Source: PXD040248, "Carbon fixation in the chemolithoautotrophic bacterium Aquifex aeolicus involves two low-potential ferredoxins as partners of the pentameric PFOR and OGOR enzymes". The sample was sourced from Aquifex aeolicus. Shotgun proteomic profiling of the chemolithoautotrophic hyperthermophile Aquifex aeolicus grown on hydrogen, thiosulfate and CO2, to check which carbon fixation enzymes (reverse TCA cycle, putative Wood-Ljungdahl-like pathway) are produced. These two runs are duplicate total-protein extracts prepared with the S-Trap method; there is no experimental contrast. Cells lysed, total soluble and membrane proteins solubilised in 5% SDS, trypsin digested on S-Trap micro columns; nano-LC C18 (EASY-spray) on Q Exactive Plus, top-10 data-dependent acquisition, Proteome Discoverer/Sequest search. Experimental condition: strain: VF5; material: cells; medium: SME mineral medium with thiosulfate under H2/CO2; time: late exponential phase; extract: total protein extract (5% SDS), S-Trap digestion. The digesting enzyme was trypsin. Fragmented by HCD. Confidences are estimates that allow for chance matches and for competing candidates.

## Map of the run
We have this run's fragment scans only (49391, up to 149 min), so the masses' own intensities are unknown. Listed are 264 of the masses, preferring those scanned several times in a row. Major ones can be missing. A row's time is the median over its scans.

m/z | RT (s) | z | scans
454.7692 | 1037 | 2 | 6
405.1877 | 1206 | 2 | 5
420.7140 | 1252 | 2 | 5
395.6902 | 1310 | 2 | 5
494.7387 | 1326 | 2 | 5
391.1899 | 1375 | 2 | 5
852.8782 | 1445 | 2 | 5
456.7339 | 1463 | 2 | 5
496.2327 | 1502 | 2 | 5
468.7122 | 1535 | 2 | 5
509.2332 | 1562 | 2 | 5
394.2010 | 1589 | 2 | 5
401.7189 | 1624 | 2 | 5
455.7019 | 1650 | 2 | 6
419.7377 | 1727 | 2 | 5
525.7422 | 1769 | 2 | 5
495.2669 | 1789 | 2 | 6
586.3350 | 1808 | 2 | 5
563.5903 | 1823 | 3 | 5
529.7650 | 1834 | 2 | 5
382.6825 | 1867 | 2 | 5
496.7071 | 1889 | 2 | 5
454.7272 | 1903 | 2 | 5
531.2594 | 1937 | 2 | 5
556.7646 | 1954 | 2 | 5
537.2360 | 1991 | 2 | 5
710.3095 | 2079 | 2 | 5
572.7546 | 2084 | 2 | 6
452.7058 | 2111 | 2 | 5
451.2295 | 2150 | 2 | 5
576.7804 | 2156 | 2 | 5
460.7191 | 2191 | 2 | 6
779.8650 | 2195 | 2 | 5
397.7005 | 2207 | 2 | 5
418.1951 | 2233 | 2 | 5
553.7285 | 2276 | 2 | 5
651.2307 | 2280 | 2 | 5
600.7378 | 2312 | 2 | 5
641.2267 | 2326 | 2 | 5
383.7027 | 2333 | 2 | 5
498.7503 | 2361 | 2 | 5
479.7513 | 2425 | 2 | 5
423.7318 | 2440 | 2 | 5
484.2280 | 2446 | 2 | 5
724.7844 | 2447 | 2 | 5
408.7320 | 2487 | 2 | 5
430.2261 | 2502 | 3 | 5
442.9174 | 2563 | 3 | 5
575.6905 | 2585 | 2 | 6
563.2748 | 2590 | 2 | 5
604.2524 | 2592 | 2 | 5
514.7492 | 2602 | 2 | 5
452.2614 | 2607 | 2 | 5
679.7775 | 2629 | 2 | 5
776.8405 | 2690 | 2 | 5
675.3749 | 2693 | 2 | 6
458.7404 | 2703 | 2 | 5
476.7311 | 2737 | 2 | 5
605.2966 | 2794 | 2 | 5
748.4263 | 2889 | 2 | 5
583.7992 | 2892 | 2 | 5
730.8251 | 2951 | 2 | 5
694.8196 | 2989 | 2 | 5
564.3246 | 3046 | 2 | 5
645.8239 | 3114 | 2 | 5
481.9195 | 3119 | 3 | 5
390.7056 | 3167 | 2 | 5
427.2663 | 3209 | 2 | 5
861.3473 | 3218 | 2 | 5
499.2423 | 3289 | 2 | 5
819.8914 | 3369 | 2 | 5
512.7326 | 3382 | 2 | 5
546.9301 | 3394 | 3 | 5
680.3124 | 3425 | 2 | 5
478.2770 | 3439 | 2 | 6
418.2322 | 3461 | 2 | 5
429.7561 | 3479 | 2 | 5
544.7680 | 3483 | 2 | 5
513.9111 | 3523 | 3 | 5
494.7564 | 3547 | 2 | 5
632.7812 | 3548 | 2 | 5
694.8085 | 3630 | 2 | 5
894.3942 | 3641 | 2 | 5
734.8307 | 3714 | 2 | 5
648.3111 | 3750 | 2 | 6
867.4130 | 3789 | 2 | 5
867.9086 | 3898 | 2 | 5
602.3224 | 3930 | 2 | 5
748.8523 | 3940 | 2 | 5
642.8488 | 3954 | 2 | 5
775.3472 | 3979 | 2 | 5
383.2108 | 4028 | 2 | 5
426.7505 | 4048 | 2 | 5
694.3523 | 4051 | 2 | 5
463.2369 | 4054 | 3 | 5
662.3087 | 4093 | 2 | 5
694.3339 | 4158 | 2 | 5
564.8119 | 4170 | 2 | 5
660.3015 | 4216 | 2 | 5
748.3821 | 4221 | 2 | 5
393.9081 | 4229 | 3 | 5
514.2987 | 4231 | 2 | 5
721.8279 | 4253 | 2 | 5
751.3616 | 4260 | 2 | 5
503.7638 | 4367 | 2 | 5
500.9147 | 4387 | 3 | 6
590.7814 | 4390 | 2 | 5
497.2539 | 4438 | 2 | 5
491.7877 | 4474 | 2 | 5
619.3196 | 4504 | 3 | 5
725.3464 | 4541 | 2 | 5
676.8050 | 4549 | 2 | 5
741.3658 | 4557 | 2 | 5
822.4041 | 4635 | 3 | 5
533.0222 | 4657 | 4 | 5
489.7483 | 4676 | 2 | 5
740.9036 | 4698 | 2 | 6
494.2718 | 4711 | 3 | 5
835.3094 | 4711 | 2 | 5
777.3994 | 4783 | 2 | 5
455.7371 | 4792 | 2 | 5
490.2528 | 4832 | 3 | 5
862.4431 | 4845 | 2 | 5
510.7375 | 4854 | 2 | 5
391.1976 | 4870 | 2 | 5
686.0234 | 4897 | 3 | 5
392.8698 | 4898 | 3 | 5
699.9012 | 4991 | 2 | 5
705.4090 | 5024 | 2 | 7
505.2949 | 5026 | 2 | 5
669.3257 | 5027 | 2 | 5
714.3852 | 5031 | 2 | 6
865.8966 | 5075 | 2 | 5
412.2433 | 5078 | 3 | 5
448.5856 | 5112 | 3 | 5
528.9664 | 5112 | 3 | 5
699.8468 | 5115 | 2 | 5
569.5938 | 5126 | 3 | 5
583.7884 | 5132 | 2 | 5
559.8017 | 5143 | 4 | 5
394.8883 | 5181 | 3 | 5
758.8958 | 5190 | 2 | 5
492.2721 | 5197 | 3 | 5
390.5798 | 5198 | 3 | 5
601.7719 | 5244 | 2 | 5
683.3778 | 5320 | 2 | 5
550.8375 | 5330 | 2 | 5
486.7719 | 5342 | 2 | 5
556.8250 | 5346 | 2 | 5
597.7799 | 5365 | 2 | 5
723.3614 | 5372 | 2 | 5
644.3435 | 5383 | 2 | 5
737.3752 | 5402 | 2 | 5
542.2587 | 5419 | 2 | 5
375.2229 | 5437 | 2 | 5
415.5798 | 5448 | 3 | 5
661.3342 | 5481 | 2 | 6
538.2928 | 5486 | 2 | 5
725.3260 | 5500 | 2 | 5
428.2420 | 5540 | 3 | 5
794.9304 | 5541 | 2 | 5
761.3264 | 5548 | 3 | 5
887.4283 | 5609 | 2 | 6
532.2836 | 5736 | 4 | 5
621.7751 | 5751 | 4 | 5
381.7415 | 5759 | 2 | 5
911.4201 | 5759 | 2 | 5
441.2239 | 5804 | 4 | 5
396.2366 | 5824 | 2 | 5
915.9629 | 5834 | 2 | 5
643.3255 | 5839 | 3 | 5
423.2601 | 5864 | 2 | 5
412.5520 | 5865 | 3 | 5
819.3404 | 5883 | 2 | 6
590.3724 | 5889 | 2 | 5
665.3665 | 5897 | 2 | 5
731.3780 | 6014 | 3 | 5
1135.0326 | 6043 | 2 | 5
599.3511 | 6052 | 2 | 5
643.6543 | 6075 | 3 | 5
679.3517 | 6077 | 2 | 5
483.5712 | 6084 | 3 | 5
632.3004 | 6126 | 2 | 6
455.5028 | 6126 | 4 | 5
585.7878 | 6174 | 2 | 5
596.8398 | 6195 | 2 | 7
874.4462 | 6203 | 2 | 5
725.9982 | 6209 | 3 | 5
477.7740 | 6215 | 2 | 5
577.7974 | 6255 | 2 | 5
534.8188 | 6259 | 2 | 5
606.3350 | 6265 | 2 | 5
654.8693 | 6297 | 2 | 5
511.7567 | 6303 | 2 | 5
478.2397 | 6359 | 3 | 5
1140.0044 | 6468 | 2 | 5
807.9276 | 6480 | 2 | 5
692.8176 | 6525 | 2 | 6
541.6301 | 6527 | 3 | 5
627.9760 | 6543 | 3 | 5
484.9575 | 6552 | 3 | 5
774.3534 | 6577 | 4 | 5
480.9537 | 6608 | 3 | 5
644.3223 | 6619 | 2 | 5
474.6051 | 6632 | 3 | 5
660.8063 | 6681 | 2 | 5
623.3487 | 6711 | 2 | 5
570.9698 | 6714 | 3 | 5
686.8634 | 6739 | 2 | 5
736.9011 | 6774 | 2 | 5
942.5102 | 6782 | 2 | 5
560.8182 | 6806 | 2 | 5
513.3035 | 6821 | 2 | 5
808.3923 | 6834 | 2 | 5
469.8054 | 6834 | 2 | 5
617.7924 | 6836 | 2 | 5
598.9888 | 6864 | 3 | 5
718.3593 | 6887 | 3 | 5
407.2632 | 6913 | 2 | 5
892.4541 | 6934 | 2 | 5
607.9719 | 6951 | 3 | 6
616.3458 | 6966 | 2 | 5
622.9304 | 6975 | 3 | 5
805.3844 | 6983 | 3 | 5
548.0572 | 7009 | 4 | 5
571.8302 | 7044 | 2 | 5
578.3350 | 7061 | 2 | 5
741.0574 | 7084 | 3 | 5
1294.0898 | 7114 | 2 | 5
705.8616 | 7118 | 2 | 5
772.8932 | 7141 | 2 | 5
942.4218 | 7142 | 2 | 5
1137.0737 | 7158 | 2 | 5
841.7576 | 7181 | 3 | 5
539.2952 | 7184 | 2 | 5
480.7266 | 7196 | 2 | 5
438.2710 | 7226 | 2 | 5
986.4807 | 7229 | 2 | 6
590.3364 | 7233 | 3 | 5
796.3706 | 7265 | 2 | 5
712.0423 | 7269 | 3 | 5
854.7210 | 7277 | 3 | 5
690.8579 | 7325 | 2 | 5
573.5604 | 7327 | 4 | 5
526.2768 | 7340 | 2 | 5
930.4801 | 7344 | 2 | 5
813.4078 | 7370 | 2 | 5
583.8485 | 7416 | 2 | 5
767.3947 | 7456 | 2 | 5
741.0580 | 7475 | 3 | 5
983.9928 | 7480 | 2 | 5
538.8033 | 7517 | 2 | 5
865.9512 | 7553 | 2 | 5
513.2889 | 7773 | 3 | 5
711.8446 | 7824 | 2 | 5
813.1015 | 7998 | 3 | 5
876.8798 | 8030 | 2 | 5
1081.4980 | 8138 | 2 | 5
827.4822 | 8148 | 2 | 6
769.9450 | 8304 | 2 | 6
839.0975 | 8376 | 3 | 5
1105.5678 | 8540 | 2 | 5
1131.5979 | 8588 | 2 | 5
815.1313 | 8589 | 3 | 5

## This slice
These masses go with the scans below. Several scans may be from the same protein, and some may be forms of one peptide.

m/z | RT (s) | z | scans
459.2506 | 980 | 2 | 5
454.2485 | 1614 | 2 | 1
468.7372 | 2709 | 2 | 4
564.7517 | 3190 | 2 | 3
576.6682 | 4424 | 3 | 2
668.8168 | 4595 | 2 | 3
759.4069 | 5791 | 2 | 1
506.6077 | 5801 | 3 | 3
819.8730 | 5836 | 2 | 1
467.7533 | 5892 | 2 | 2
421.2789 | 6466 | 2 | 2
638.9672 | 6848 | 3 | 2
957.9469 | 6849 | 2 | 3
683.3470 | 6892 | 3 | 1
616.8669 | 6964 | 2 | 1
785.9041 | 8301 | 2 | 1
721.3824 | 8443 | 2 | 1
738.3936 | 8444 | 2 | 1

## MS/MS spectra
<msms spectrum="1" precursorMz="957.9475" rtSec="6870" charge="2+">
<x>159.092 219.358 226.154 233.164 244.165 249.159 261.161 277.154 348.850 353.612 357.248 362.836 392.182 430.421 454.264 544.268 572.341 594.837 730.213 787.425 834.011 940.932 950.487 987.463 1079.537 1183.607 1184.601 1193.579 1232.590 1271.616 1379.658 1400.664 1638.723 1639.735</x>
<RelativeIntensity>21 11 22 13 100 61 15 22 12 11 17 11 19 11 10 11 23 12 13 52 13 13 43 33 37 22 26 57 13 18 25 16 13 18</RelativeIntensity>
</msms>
Possible sequences:
1. LYDGSWNEYSQTNLPK | 0.99
From: Sulfurtransferase (rhdA2, O67668)
Peak identities: 159.092 = imm. W, 226.154 = y2-H2O, 244.165 = y2, 249.159 = a2, 277.154 = b2, 357.248 = y3, 392.182 = b3, 454.264 = y4-NH3, 572.341 = y5, 787.425 = y7, 950.487 = y8, 1079.537 = y9, 1193.579 = y10, 1379.658 = y11, 1638.723 = y14, 1639.735 = y14 iso1

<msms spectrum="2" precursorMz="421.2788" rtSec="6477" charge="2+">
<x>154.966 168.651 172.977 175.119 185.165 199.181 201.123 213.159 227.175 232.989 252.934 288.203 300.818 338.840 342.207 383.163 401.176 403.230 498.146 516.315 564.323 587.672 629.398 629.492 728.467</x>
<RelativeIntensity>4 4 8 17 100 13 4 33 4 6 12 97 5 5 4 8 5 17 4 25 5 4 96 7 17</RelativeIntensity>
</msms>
Possible sequences:
1. LVIIDLR | 0.99
From: Sulfurtransferase (rhdA2, O67668)
Peak identities: 175.119 = y1, 185.165 = a2, 199.181 = internal II-CO, 213.159 = b2, 227.175 = internal II, 288.203 = y2, 403.230 = y3, 516.315 = y4, 629.398 = y5, 728.467 = y6

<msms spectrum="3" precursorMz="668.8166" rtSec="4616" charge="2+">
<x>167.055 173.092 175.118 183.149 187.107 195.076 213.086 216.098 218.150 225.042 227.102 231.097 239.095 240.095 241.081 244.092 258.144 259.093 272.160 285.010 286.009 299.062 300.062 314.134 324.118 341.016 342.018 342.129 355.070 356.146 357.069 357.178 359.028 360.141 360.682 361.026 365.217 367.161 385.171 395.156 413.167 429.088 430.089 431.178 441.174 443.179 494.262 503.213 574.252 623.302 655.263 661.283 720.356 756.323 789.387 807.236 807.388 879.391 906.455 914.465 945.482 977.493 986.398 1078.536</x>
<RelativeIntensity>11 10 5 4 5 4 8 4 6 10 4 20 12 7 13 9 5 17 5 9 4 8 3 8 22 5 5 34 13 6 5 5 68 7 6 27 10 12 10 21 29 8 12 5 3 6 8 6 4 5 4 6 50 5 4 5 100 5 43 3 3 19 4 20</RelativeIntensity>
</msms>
Possible sequences:
1. EETAVSPEEFAK | 0.99
From: 1-(5-phosphoribosyl)-5-[(5-phosphoribosylamino)methylideneamino] imidazole-4-carboxamide isomerase (hisA, O67328)
Peak identities: 173.092 = internal TA, 187.107 = internal VS, 218.150 = y2, 227.102 = internal PE, 231.097 = a2, 241.081 = b2-H2O, 258.144 = internal AVS, 259.093 = b2, 272.160 = internal TAV, 314.134 = internal SPE, 342.129 = b3-H2O, 356.146 = internal PEE, 360.141 = b3, 360.682 = y6(2+), 365.217 = y3, 413.167 = b4-H2O, 431.178 = b4, 443.179 = internal SPEE, 494.262 = y4, 503.213 = internal PEEF, 574.252 = internal PEEFA, 623.302 = y5, 720.356 = y6, 807.388 = y7, 906.455 = y8, 977.493 = y9, 1078.536 = y10

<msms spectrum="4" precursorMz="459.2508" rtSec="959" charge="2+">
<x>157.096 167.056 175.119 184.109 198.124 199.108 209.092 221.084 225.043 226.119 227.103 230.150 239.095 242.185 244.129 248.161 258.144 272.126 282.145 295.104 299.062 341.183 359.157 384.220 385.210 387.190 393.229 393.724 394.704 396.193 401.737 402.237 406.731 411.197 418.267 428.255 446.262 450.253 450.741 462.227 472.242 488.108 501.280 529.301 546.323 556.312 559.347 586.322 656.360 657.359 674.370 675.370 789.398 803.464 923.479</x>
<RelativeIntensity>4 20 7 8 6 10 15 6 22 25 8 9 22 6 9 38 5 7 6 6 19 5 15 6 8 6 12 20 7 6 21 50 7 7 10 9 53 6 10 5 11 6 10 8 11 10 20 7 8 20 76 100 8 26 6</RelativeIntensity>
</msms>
Possible sequences:
1. DKDLPTTK | 0.99
From: Sulfurtransferase (rhdA2, O67668)
Peak identities: 226.119 = b2-H2O, 227.103 = b2-NH3, 230.150 = y2-H2O, 244.129 = b2, 248.161 = y2, 359.157 = b3, 393.229 = y7-NH3(2+), 401.737 = y7(2+), 428.255 = y4-H2O, 446.262 = y4, 450.741 = p-NH3(2+), 472.242 = b4, 559.347 = y5, 656.360 = y6-H2O, 674.370 = y6
Probable co-eluting peptide: IKEQGITK (2+, m/z 458.78): 242.185 = b2, 418.267 = y4, 546.323 = y5, 556.312 = b5, 675.370 = y6, 803.464 = y7

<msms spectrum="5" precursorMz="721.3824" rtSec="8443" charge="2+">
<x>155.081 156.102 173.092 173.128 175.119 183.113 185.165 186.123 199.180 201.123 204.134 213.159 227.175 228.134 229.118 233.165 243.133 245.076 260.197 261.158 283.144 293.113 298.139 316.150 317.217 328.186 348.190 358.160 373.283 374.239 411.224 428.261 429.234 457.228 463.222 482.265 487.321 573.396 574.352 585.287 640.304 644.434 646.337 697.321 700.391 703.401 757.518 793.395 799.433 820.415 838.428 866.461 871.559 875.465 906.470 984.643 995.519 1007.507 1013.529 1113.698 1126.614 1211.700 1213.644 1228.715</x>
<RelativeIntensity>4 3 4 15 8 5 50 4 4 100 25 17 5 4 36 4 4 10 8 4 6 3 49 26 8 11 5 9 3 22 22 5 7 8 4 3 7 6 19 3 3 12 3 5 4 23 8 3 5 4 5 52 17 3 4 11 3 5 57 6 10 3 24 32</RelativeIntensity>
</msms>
Possible sequences:
1. DISLFYESLGIGK | 0.99
From: Sulfurtransferase (rhdA2, O67668)
Peak identities: 186.123 = y2-H2O, 201.123 = a2, 204.134 = y2, 228.134 = internal GIG, 229.118 = b2, 233.165 = internal LF-CO, 261.158 = internal LF, 293.113 = internal YE, 298.139 = b3-H2O, 316.150 = b3, 317.217 = y3, 348.190 = internal SLF, 374.239 = y4, 411.224 = b4-H2O, 429.234 = b4, 487.321 = y5, 574.352 = y6, 703.401 = y7, 866.461 = y8, 995.519 = y9-H2O, 1013.529 = y9, 1126.614 = y10, 1213.644 = y11

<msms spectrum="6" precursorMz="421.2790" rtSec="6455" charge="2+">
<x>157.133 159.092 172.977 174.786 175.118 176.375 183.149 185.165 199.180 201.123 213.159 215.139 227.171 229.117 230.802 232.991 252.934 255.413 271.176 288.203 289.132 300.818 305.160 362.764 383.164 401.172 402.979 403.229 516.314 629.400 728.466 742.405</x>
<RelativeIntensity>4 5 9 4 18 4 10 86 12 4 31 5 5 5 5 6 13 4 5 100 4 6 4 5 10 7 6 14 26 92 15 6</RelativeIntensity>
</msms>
Same precursor as scan 2 and at about the same time. The peaks in common include scan 2's b2, y1, y2, y3, y4, y5 and y6.
Possible sequences:
1. LVIIDLR | 0.99
From: Sulfurtransferase (rhdA2, O67668)
Peak identities: 175.118 = y1, 185.165 = a2, 201.123 = internal ID-CO, 213.159 = b2, 229.117 = internal ID, 271.176 = y2-NH3, 288.203 = y2, 403.229 = y3, 516.314 = y4, 629.400 = y5, 728.466 = y6

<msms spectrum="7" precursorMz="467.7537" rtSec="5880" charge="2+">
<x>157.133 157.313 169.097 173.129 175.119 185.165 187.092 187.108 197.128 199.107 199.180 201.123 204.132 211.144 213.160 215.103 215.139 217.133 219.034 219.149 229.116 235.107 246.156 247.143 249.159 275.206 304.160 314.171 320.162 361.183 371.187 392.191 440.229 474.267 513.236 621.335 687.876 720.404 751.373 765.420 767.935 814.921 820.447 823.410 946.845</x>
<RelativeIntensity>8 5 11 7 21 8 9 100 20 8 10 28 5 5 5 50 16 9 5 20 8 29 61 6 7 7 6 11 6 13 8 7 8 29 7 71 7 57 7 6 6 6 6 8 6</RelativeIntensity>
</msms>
Possible sequences:
1. DVVFLDAR | 0.99
From: Sulfurtransferase (rhdA2, O67668)
Peak identities: 175.119 = y1, 187.108 = a2, 215.103 = b2, 219.149 = internal VF-CO, 246.156 = y2, 247.143 = internal VF, 314.171 = b3, 361.183 = y3, 474.267 = y4, 621.335 = y5, 720.404 = y6

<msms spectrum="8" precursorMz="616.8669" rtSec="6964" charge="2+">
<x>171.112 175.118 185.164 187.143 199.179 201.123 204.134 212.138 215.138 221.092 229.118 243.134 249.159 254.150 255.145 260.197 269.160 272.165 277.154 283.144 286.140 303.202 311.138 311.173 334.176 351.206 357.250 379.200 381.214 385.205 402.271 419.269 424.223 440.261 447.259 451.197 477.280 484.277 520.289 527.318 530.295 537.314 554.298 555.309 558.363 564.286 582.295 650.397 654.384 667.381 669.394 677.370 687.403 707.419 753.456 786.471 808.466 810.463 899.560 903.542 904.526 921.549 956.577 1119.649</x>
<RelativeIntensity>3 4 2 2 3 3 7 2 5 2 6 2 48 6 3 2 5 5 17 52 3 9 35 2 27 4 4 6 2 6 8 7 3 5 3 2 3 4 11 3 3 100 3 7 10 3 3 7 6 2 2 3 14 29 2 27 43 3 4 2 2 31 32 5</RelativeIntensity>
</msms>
Possible sequences:
1. LYGIVEGVVVGK | 0.99
From: 1-(5-phosphoribosyl)-5-[(5-phosphoribosylamino)methylideneamino] imidazole-4-carboxamide isomerase (hisA, O67328)
Peak identities: 204.134 = y2, 249.159 = a2, 277.154 = b2, 286.140 = internal VEG, 303.202 = y3, 334.176 = b3, 385.205 = internal VEGV, 402.271 = y4, 447.259 = b4, 558.363 = y6, 669.394 = y7-H2O, 687.403 = y7, 786.471 = y8, 899.560 = y9, 956.577 = y10, 1119.649 = y11
Probable co-eluting peptide: FYLTGIPPAPR (2+, m/z 616.35): 175.118 = y1, 311.138 = b2, 424.223 = b3, 440.261 = y4, 537.314 = y5, 582.295 = b5, 650.397 = y6, 707.419 = y7, 808.466 = y8, 921.549 = y9

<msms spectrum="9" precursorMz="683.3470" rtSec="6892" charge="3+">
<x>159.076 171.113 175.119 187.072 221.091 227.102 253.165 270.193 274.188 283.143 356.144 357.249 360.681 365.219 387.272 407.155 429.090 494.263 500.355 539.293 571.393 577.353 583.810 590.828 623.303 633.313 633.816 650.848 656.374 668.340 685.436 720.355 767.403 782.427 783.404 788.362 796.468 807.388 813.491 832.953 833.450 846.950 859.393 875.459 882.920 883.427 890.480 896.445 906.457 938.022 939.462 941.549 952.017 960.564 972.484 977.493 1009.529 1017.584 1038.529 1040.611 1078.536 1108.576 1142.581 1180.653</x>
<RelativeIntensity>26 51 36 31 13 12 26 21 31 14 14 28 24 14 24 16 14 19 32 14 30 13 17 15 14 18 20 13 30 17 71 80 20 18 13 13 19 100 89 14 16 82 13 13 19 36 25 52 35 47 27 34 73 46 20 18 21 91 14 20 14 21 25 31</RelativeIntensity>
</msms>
Against scan 3, the neutral mass is about 711.40 Da heavier. The peaks in common include scan 3's y4, y5, y6, y6(2+), y7, y8, y9 and y10. Shifted by that mass: that scan's b4 to 1142.581 (b11 here).
Possible sequences:
1. VAIGGWKEETAVSPEEFAK | 0.99
From: 1-(5-phosphoribosyl)-5-[(5-phosphoribosylamino)methylideneamino] imidazole-4-carboxamide isomerase (hisA, O67328)
Peak identities: 171.113 = b2, 356.144 = internal PEE, 360.681 = y6(2+), 365.219 = y3, 494.263 = y4, 623.303 = y5, 720.355 = y6, 807.388 = y7, 882.920 = y16(2+), 883.427 = y16(2+) iso1, 906.457 = y8, 939.462 = y17(2+), 977.493 = y9, 1078.536 = y10, 1142.581 = b11

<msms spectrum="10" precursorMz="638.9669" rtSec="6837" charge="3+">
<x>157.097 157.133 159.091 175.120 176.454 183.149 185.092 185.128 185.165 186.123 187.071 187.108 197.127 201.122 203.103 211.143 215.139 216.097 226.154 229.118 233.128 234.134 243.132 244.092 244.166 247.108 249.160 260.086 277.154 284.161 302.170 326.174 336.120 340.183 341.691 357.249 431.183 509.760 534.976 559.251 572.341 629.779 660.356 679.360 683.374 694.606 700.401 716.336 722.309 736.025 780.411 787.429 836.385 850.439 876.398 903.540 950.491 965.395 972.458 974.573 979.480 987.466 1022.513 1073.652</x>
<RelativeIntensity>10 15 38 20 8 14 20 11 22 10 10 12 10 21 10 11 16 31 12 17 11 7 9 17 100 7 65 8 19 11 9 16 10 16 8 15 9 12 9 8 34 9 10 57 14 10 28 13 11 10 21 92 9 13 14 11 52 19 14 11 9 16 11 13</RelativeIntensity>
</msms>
The same neutral mass as scan 1, in a different charge state. The peaks in common include scan 1's b2, y2, y3, y5, y7 and y8.
Possible sequences:
1. LYDGSWNEYSQTNLPK | 0.99
From: Sulfurtransferase (rhdA2, O67668)
Peak identities: 159.091 = imm. W, 183.149 = internal LP-CO, 211.143 = internal LP, 216.097 = internal SQ, 226.154 = y2-H2O, 244.092 = internal NE, 244.166 = y2, 249.160 = a2, 260.086 = internal DGS, 277.154 = b2, 336.120 = internal YDG, 357.249 = y3, 572.341 = y5, 683.374 = y6-NH3, 700.401 = y6, 722.309 = b6, 787.429 = y7, 950.491 = y8, 965.395 = b8

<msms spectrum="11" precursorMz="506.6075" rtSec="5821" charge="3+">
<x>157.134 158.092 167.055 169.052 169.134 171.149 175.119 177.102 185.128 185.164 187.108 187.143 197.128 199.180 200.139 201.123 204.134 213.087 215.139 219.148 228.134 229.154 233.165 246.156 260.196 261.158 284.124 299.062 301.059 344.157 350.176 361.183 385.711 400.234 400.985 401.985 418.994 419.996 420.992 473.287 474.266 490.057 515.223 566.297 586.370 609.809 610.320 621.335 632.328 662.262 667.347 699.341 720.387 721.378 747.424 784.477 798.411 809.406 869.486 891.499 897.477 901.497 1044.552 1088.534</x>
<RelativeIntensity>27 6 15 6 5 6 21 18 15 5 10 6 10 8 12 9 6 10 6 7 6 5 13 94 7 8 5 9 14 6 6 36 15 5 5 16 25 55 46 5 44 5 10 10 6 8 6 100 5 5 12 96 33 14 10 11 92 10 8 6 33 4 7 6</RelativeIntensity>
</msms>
Relative to scan 7, the neutral mass is about 583.31 Da heavier. Recurring here: scan 7's y1, y2, y3, y4 and y5. Shifted by that mass: that scan's b2 to 798.411 (b7 here), b3 to 897.477 (b8 here).
Possible sequences:
1. ALNREDVVFLDAR | 0.99
From: Sulfurtransferase (rhdA2, O67668)
Peak identities: 157.134 = a2, 158.092 = y1-NH3, 175.119 = y1, 185.128 = b2, 200.139 = internal LN-CO, 228.134 = internal LN, 233.165 = internal FL-CO, 246.156 = y2, 261.158 = internal FL, 344.157 = y3-NH3, 350.176 = b6(2+), 361.183 = y3, 474.266 = y4, 515.223 = internal NRED, 610.320 = y10(2+), 621.335 = y5, 667.347 = y11(2+), 699.341 = b6, 798.411 = b7, 869.486 = a8, 897.477 = b8, 1044.552 = b9

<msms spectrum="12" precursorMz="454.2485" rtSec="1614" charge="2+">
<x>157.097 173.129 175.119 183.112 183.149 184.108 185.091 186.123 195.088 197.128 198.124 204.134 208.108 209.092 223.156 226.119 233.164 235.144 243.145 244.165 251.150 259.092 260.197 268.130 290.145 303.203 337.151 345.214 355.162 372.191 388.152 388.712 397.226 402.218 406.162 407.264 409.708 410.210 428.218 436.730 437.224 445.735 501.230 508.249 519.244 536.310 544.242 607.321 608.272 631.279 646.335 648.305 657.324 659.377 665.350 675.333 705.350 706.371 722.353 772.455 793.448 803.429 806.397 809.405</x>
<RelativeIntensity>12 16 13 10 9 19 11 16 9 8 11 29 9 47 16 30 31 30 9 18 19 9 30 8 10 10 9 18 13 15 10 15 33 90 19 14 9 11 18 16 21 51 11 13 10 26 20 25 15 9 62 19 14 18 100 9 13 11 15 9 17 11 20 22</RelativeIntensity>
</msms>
Possible sequences:
1. NKEEFLK | 0.99
From: 1-(5-phosphoribosyl)-5-[(5-phosphoribosylamino)methylideneamino] imidazole-4-carboxamide isomerase (hisA, O67328)
Peak identities: 226.119 = b2-NH3, 243.145 = b2, 260.197 = y2, 355.162 = b3-NH3, 372.191 = b3, 388.152 = internal EEF-H2O, 388.712 = y6-NH3(2+), 397.226 = y6(2+), 406.162 = internal EEF, 407.264 = y3, 445.735 = p-NH3(2+), 501.230 = b4, 519.244 = internal EEFL, 536.310 = y4, 631.279 = b5-NH3, 648.305 = b5, 665.350 = y5, 793.448 = y6

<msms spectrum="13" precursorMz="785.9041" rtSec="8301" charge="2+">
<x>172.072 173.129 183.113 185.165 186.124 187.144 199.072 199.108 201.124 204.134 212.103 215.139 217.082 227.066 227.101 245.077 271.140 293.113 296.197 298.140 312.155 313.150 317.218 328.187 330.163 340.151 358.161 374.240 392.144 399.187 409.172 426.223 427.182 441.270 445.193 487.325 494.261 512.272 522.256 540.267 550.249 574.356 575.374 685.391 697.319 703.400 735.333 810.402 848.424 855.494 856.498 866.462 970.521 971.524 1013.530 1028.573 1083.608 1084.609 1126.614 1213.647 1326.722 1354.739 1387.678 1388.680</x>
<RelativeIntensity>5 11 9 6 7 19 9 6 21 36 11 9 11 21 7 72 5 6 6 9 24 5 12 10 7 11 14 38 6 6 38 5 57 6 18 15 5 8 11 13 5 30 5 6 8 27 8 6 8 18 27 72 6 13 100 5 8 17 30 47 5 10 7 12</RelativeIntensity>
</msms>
Against scan 5, this peptide measures about 129.04 Da heavier. Shared peaks include that scan's y4, y5, y6, y7, y8, y9, y10 and y11. Moved by the same mass: scan 5's b2 to 358.161 (b3 here), b3 to 445.193 (b4 here).
Possible sequences:
1. EDISLFYESLGIGK | 0.99
From: Sulfurtransferase (rhdA2, O67668)
Peak identities: 173.129 = internal IS-CO, 183.113 = internal IS-H2O, 186.124 = y2-H2O, 201.124 = internal IS, 204.134 = y2, 217.082 = a2, 227.066 = b2-H2O, 245.077 = b2, 293.113 = internal YE, 317.218 = y3, 330.163 = a3, 340.151 = b3-H2O, 358.161 = b3, 374.240 = y4, 427.182 = b4-H2O, 445.193 = b4, 487.325 = y5, 540.267 = b5-H2O, 574.356 = y6, 685.391 = y7-H2O, 703.400 = y7, 866.462 = y8, 1013.530 = y9, 1126.614 = y10, 1213.647 = y11, 1326.722 = y12

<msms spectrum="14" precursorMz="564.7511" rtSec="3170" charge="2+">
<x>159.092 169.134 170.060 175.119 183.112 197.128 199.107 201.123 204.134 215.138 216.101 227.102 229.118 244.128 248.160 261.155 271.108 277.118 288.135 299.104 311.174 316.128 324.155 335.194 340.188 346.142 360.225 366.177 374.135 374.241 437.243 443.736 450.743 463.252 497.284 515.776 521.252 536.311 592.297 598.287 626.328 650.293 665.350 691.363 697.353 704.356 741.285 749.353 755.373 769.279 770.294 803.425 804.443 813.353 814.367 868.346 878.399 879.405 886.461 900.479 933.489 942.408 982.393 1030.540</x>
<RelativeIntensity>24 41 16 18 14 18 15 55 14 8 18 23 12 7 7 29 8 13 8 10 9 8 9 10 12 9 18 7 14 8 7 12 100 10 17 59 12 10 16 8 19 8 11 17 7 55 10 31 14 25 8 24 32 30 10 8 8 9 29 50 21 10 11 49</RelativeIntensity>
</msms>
Possible sequences:
1. (-17.03)-QDFEEHVNK | 0.90
From: Sulfurtransferase (rhdA2, O67668)
Peak identities: 244.128 = y2-NH3, 261.155 = y2, 346.142 = a3, 360.225 = y3, 374.135 = b3, 497.284 = y4, 626.328 = y5, 741.285 = a6, 755.373 = y6, 769.279 = b6, 868.346 = b7, 982.393 = b8
Probable co-eluting peptide: EVPVNTDAVGK (2+, m/z 564.80): 204.134 = y2, 229.118 = b2, 374.241 = y4, 704.356 = y7, 803.425 = y8, 900.479 = y9

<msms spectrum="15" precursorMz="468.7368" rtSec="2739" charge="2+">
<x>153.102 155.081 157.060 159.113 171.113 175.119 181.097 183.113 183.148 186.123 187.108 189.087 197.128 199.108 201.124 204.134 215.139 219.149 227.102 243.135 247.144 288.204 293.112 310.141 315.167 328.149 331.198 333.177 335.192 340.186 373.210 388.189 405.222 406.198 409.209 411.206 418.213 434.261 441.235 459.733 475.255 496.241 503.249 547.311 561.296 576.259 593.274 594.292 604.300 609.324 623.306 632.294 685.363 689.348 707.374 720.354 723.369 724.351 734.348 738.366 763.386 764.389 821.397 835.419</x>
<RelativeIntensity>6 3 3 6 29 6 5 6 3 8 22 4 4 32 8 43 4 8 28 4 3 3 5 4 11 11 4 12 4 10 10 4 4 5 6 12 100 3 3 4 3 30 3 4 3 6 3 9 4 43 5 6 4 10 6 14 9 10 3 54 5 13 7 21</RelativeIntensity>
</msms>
Possible sequences:
1. TPELYEGK | 0.99
From: Sulfurtransferase (rhdA2, O67668)
Peak identities: 171.113 = a2, 181.097 = b2-H2O, 186.123 = y2-H2O, 187.108 = y2-NH3, 199.108 = b2, 204.134 = y2, 215.139 = internal EL-CO, 227.102 = internal PE, 243.135 = internal EL, 293.112 = internal YE, 310.141 = b3-H2O, 315.167 = y3-H2O, 328.149 = b3, 333.177 = y3, 340.186 = internal PEL, 388.189 = internal ELY-H2O, 406.198 = internal ELY, 409.209 = y7-H2O(2+), 418.213 = y7(2+), 441.235 = b4, 459.733 = p-H2O(2+), 496.241 = y4, 503.249 = internal PELY, 604.300 = b5, 609.324 = y5, 632.294 = internal PELYE, 720.354 = y6-H2O, 738.366 = y6, 835.419 = y7

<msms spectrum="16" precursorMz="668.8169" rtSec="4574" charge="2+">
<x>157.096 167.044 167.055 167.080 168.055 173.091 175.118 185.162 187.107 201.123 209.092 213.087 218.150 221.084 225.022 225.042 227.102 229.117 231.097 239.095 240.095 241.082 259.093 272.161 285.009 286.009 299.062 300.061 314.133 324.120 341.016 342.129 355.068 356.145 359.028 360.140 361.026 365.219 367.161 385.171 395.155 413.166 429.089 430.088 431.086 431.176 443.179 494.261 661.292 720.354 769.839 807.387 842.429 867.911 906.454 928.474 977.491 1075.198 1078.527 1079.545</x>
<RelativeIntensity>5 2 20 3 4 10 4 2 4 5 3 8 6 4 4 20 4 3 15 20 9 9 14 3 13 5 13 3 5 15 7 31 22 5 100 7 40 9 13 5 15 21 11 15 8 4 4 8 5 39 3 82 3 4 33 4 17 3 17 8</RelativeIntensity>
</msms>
The same precursor as scan 3. Recurring here: scan 3's b4, y2, y3, y4, y6, y7, y8 and y9.
Possible sequences:
1. EETAVSPEEFAK | 0.99
From: 1-(5-phosphoribosyl)-5-[(5-phosphoribosylamino)methylideneamino] imidazole-4-carboxamide isomerase (hisA, O67328)
Peak identities: 173.091 = internal TA, 187.107 = internal VS, 201.123 = y2-NH3, 209.092 = internal PE-H2O, 218.150 = y2, 227.102 = internal PE, 231.097 = a2, 241.082 = b2-H2O, 259.093 = b2, 272.161 = internal TAV, 314.133 = internal SPE, 342.129 = b3-H2O, 356.145 = internal PEE, 360.140 = b3, 365.219 = y3, 413.166 = b4-H2O, 431.176 = b4, 443.179 = internal SPEE, 494.261 = y4, 720.354 = y6, 807.387 = y7, 906.454 = y8, 977.491 = y9

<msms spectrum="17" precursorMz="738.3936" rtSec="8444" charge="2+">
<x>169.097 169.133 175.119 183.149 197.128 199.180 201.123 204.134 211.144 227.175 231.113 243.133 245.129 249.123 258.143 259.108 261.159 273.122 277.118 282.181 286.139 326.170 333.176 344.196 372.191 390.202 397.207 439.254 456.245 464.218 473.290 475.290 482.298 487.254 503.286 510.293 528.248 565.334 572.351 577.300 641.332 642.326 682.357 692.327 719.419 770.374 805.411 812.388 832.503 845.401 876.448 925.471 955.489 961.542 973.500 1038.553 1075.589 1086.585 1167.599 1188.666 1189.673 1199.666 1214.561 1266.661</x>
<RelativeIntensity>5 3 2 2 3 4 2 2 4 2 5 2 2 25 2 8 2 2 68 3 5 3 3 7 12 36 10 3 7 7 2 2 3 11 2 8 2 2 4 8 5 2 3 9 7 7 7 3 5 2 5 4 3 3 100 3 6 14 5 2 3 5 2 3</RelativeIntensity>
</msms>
Possible sequences:
1. EFIIPAIDLMEGK | 0.99
From: 1-(5-phosphoribosyl)-5-[(5-phosphoribosylamino)methylideneamino] imidazole-4-carboxamide isomerase (hisA, O67328)
Peak identities: 169.097 = internal PA, 183.149 = internal IP-CO, 199.180 = internal II-CO, 204.134 = y2, 211.144 = internal IP, 227.175 = internal II, 249.123 = a2, 259.108 = b2-H2O, 261.159 = internal FI, 277.118 = b2, 282.181 = internal IPA, 333.176 = y3, 372.191 = b3-H2O, 390.202 = b3, 397.207 = internal PAID, 464.218 = y4, 475.290 = a4, 487.254 = y9(2+), 503.286 = b4, 510.293 = internal PAIDL, 577.300 = y5, 641.332 = internal PAIDLM, 692.327 = y6, 805.411 = y7, 876.448 = y8, 955.489 = y9-H2O, 973.500 = y9, 1086.585 = y10, 1199.666 = y11

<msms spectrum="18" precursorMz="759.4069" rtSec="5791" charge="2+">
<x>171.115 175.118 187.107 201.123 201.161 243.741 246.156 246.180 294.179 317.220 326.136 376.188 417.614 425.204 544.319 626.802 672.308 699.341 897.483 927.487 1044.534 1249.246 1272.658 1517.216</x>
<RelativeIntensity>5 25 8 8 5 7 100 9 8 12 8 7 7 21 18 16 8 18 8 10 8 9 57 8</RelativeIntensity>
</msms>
The same neutral mass as scan 11, at another charge. Recurring here: that scan's b6, b8, y1 and y2.
Possible sequences:
1. ALNREDVVFLDAR | 0.90
From: Sulfurtransferase (rhdA2, O67668)
Peak identities: 175.118 = y1, 246.156 = y2, 376.188 = internal FLD, 699.341 = b6, 897.483 = b8, 1272.658 = b11

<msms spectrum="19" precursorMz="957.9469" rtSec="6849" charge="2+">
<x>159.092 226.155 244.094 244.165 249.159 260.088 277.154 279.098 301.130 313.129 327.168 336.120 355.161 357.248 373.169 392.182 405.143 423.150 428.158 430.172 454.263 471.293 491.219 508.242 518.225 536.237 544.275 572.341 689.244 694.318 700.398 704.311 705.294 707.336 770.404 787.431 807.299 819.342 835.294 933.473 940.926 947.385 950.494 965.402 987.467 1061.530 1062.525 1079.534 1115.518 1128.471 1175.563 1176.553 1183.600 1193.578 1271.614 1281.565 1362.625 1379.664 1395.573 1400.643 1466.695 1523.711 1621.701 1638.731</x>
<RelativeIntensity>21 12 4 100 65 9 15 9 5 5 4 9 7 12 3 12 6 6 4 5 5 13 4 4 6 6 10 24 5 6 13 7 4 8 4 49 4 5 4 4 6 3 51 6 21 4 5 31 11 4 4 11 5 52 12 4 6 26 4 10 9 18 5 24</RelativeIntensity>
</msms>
Same neutral mass as scan 10, at another charge and at about the same time. The peaks in common include scan 10's b2, b8, y2, y3, y5, y6, y7 and y8.
Possible sequences:
1. LYDGSWNEYSQTNLPK | 0.99
From: Sulfurtransferase (rhdA2, O67668)
Peak identities: 159.092 = imm. W, 226.155 = y2-H2O, 244.094 = internal NE, 244.165 = y2, 249.159 = a2, 260.088 = internal DGS, 277.154 = b2, 279.098 = internal YD, 301.130 = internal WN, 336.120 = internal YDG, 357.248 = y3, 392.182 = b3, 423.150 = internal YDGS, 430.172 = internal WNE, 454.263 = y4-NH3, 471.293 = y4, 508.242 = a5, 518.225 = b5-H2O, 536.237 = b5, 572.341 = y5, 700.398 = y6, 704.311 = b6-H2O, 770.404 = y7-NH3, 787.431 = y7, 933.473 = y8-NH3, 947.385 = b8-H2O, 950.494 = y8, 965.402 = b8, 1061.530 = y9-H2O, 1079.534 = y9, 1128.471 = b9, 1175.563 = y10-H2O, 1176.553 = y10-NH3, 1193.578 = y10, 1362.625 = y11-NH3, 1379.664 = y11, 1466.695 = y12, 1523.711 = y13, 1621.701 = y14-NH3, 1638.731 = y14

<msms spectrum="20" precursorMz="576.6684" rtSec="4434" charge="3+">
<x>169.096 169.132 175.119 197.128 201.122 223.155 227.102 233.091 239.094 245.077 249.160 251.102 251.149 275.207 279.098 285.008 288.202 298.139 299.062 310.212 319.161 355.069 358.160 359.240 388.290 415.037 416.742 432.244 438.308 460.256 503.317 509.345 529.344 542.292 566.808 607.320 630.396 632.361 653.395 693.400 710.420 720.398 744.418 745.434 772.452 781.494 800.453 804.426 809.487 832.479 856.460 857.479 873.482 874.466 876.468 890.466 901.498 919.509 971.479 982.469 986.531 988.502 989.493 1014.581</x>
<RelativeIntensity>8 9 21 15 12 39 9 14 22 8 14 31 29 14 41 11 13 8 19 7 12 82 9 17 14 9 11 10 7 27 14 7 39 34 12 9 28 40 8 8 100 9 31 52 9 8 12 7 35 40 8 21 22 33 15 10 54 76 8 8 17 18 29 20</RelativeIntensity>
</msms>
Possible sequences:
1. KPVIASGGVSSLEDIKK | 0.99
From: 1-(5-phosphoribosyl)-5-[(5-phosphoribosylamino)methylideneamino] imidazole-4-carboxamide isomerase (hisA, O67328)
Peak identities: 275.207 = y2, 310.212 = internal PVI, 358.160 = internal LED, 388.290 = y3, 416.742 = y7(2+), 438.308 = b4, 460.256 = y8(2+), 503.317 = y4, 509.345 = b5, 566.808 = y11(2+), 632.361 = y5, 653.395 = b7, 693.400 = b8-NH3, 710.420 = b8, 745.434 = y6, 781.494 = a9, 800.453 = y16(2+), 809.487 = b9, 832.479 = y7, 901.498 = y8-H2O, 919.509 = y8

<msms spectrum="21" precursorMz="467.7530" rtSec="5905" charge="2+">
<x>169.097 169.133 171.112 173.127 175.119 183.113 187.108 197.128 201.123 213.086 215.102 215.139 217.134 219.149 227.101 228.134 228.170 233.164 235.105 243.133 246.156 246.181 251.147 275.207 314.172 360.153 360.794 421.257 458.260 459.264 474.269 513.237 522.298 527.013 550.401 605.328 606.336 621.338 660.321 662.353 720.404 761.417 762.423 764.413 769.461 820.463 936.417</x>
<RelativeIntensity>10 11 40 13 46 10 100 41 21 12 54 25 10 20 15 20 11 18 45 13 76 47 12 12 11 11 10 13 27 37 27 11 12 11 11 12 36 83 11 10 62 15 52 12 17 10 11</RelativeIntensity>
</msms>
The same precursor as scan 7 and at about the same time. Recurring here: that scan's b2, b3, y1, y2, y4, y5 and y6.
Possible sequences:
1. DVVFLDAR | 0.98
From: Sulfurtransferase (rhdA2, O67668)
Peak identities: 175.119 = y1, 187.108 = a2, 215.102 = b2, 246.156 = y2, 314.172 = b3, 474.269 = y4, 621.338 = y5, 720.404 = y6

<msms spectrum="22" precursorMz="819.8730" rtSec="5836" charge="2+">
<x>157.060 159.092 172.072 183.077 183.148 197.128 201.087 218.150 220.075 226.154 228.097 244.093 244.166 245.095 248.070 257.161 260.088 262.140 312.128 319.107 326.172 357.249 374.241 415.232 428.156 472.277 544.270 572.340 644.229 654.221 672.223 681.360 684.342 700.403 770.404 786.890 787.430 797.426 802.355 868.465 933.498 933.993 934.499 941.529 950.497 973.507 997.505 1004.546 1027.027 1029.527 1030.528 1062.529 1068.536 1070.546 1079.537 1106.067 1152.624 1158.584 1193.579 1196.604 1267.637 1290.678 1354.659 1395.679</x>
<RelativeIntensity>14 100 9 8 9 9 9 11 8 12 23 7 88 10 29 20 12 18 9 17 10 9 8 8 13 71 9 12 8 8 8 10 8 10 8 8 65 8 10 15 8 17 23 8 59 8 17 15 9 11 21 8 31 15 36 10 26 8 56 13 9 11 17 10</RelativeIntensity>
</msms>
Compared with scan 10, the neutral mass is about 276.15 Da lighter. The peaks in common include scan 10's y2, y3, y5, y6, y7 and y8.
Possible sequences:
1. DGSWNEYSQTNLPK | 0.99
From: Sulfurtransferase (rhdA2, O67668)
Peak identities: 159.092 = imm. W, 226.154 = y2-H2O, 244.093 = internal NE, 244.166 = y2, 260.088 = b3, 357.249 = y3, 428.156 = b4-H2O, 572.340 = y5, 672.223 = b6-NH3, 700.403 = y6, 770.404 = y7-NH3, 787.430 = y7, 950.497 = y8, 1079.537 = y9, 1193.579 = y10

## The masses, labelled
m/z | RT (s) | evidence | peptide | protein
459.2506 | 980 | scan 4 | DKDLPTTK | rhdA2
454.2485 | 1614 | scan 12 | NKEEFLK | hisA
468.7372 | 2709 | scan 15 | TPELYEGK | rhdA2
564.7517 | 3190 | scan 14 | (-17.03)-QDFEEHVNK | rhdA2
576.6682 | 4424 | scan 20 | KPVIASGGVSSLEDIKK | hisA
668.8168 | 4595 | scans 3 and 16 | EETAVSPEEFAK | hisA
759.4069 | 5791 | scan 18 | ALNREDVVFLDAR | rhdA2
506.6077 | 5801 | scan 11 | ALNREDVVFLDAR | rhdA2
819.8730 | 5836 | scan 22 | DGSWNEYSQTNLPK | rhdA2
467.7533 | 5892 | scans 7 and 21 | DVVFLDAR | rhdA2
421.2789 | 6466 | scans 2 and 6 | LVIIDLR | rhdA2
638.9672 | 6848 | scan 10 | LYDGSWNEYSQTNLPK | rhdA2
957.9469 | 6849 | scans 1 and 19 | LYDGSWNEYSQTNLPK | rhdA2
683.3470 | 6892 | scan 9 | VAIGGWKEETAVSPEEFAK | hisA
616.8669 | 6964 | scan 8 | LYGIVEGVVVGK | hisA
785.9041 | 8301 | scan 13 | EDISLFYESLGIGK | rhdA2
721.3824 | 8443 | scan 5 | DISLFYESLGIGK | rhdA2
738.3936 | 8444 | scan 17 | EFIIPAIDLMEGK | hisA

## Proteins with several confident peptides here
- Scans 1, 2, 4, 5, 6, 7, 10, 11, 13, 14, 15, 18, 19, 21 and 22: 10 peptides of Sulfurtransferase (rhdA2, O67668). These scans cover residues 36-42, 134-141, 170-190, 210-218, 230-243 and 276-291 of its 293 residues.
- Scans 3, 8, 9, 12, 16, 17 and 20: 6 peptides of 1-(5-phosphoribosyl)-5-[(5-phosphoribosylamino)methylideneamino] imidazole-4-carboxamide isomerase (hisA, O67328). These scans cover residues 5-17, 113-119, 139-157 and 195-223 of its 238 residues.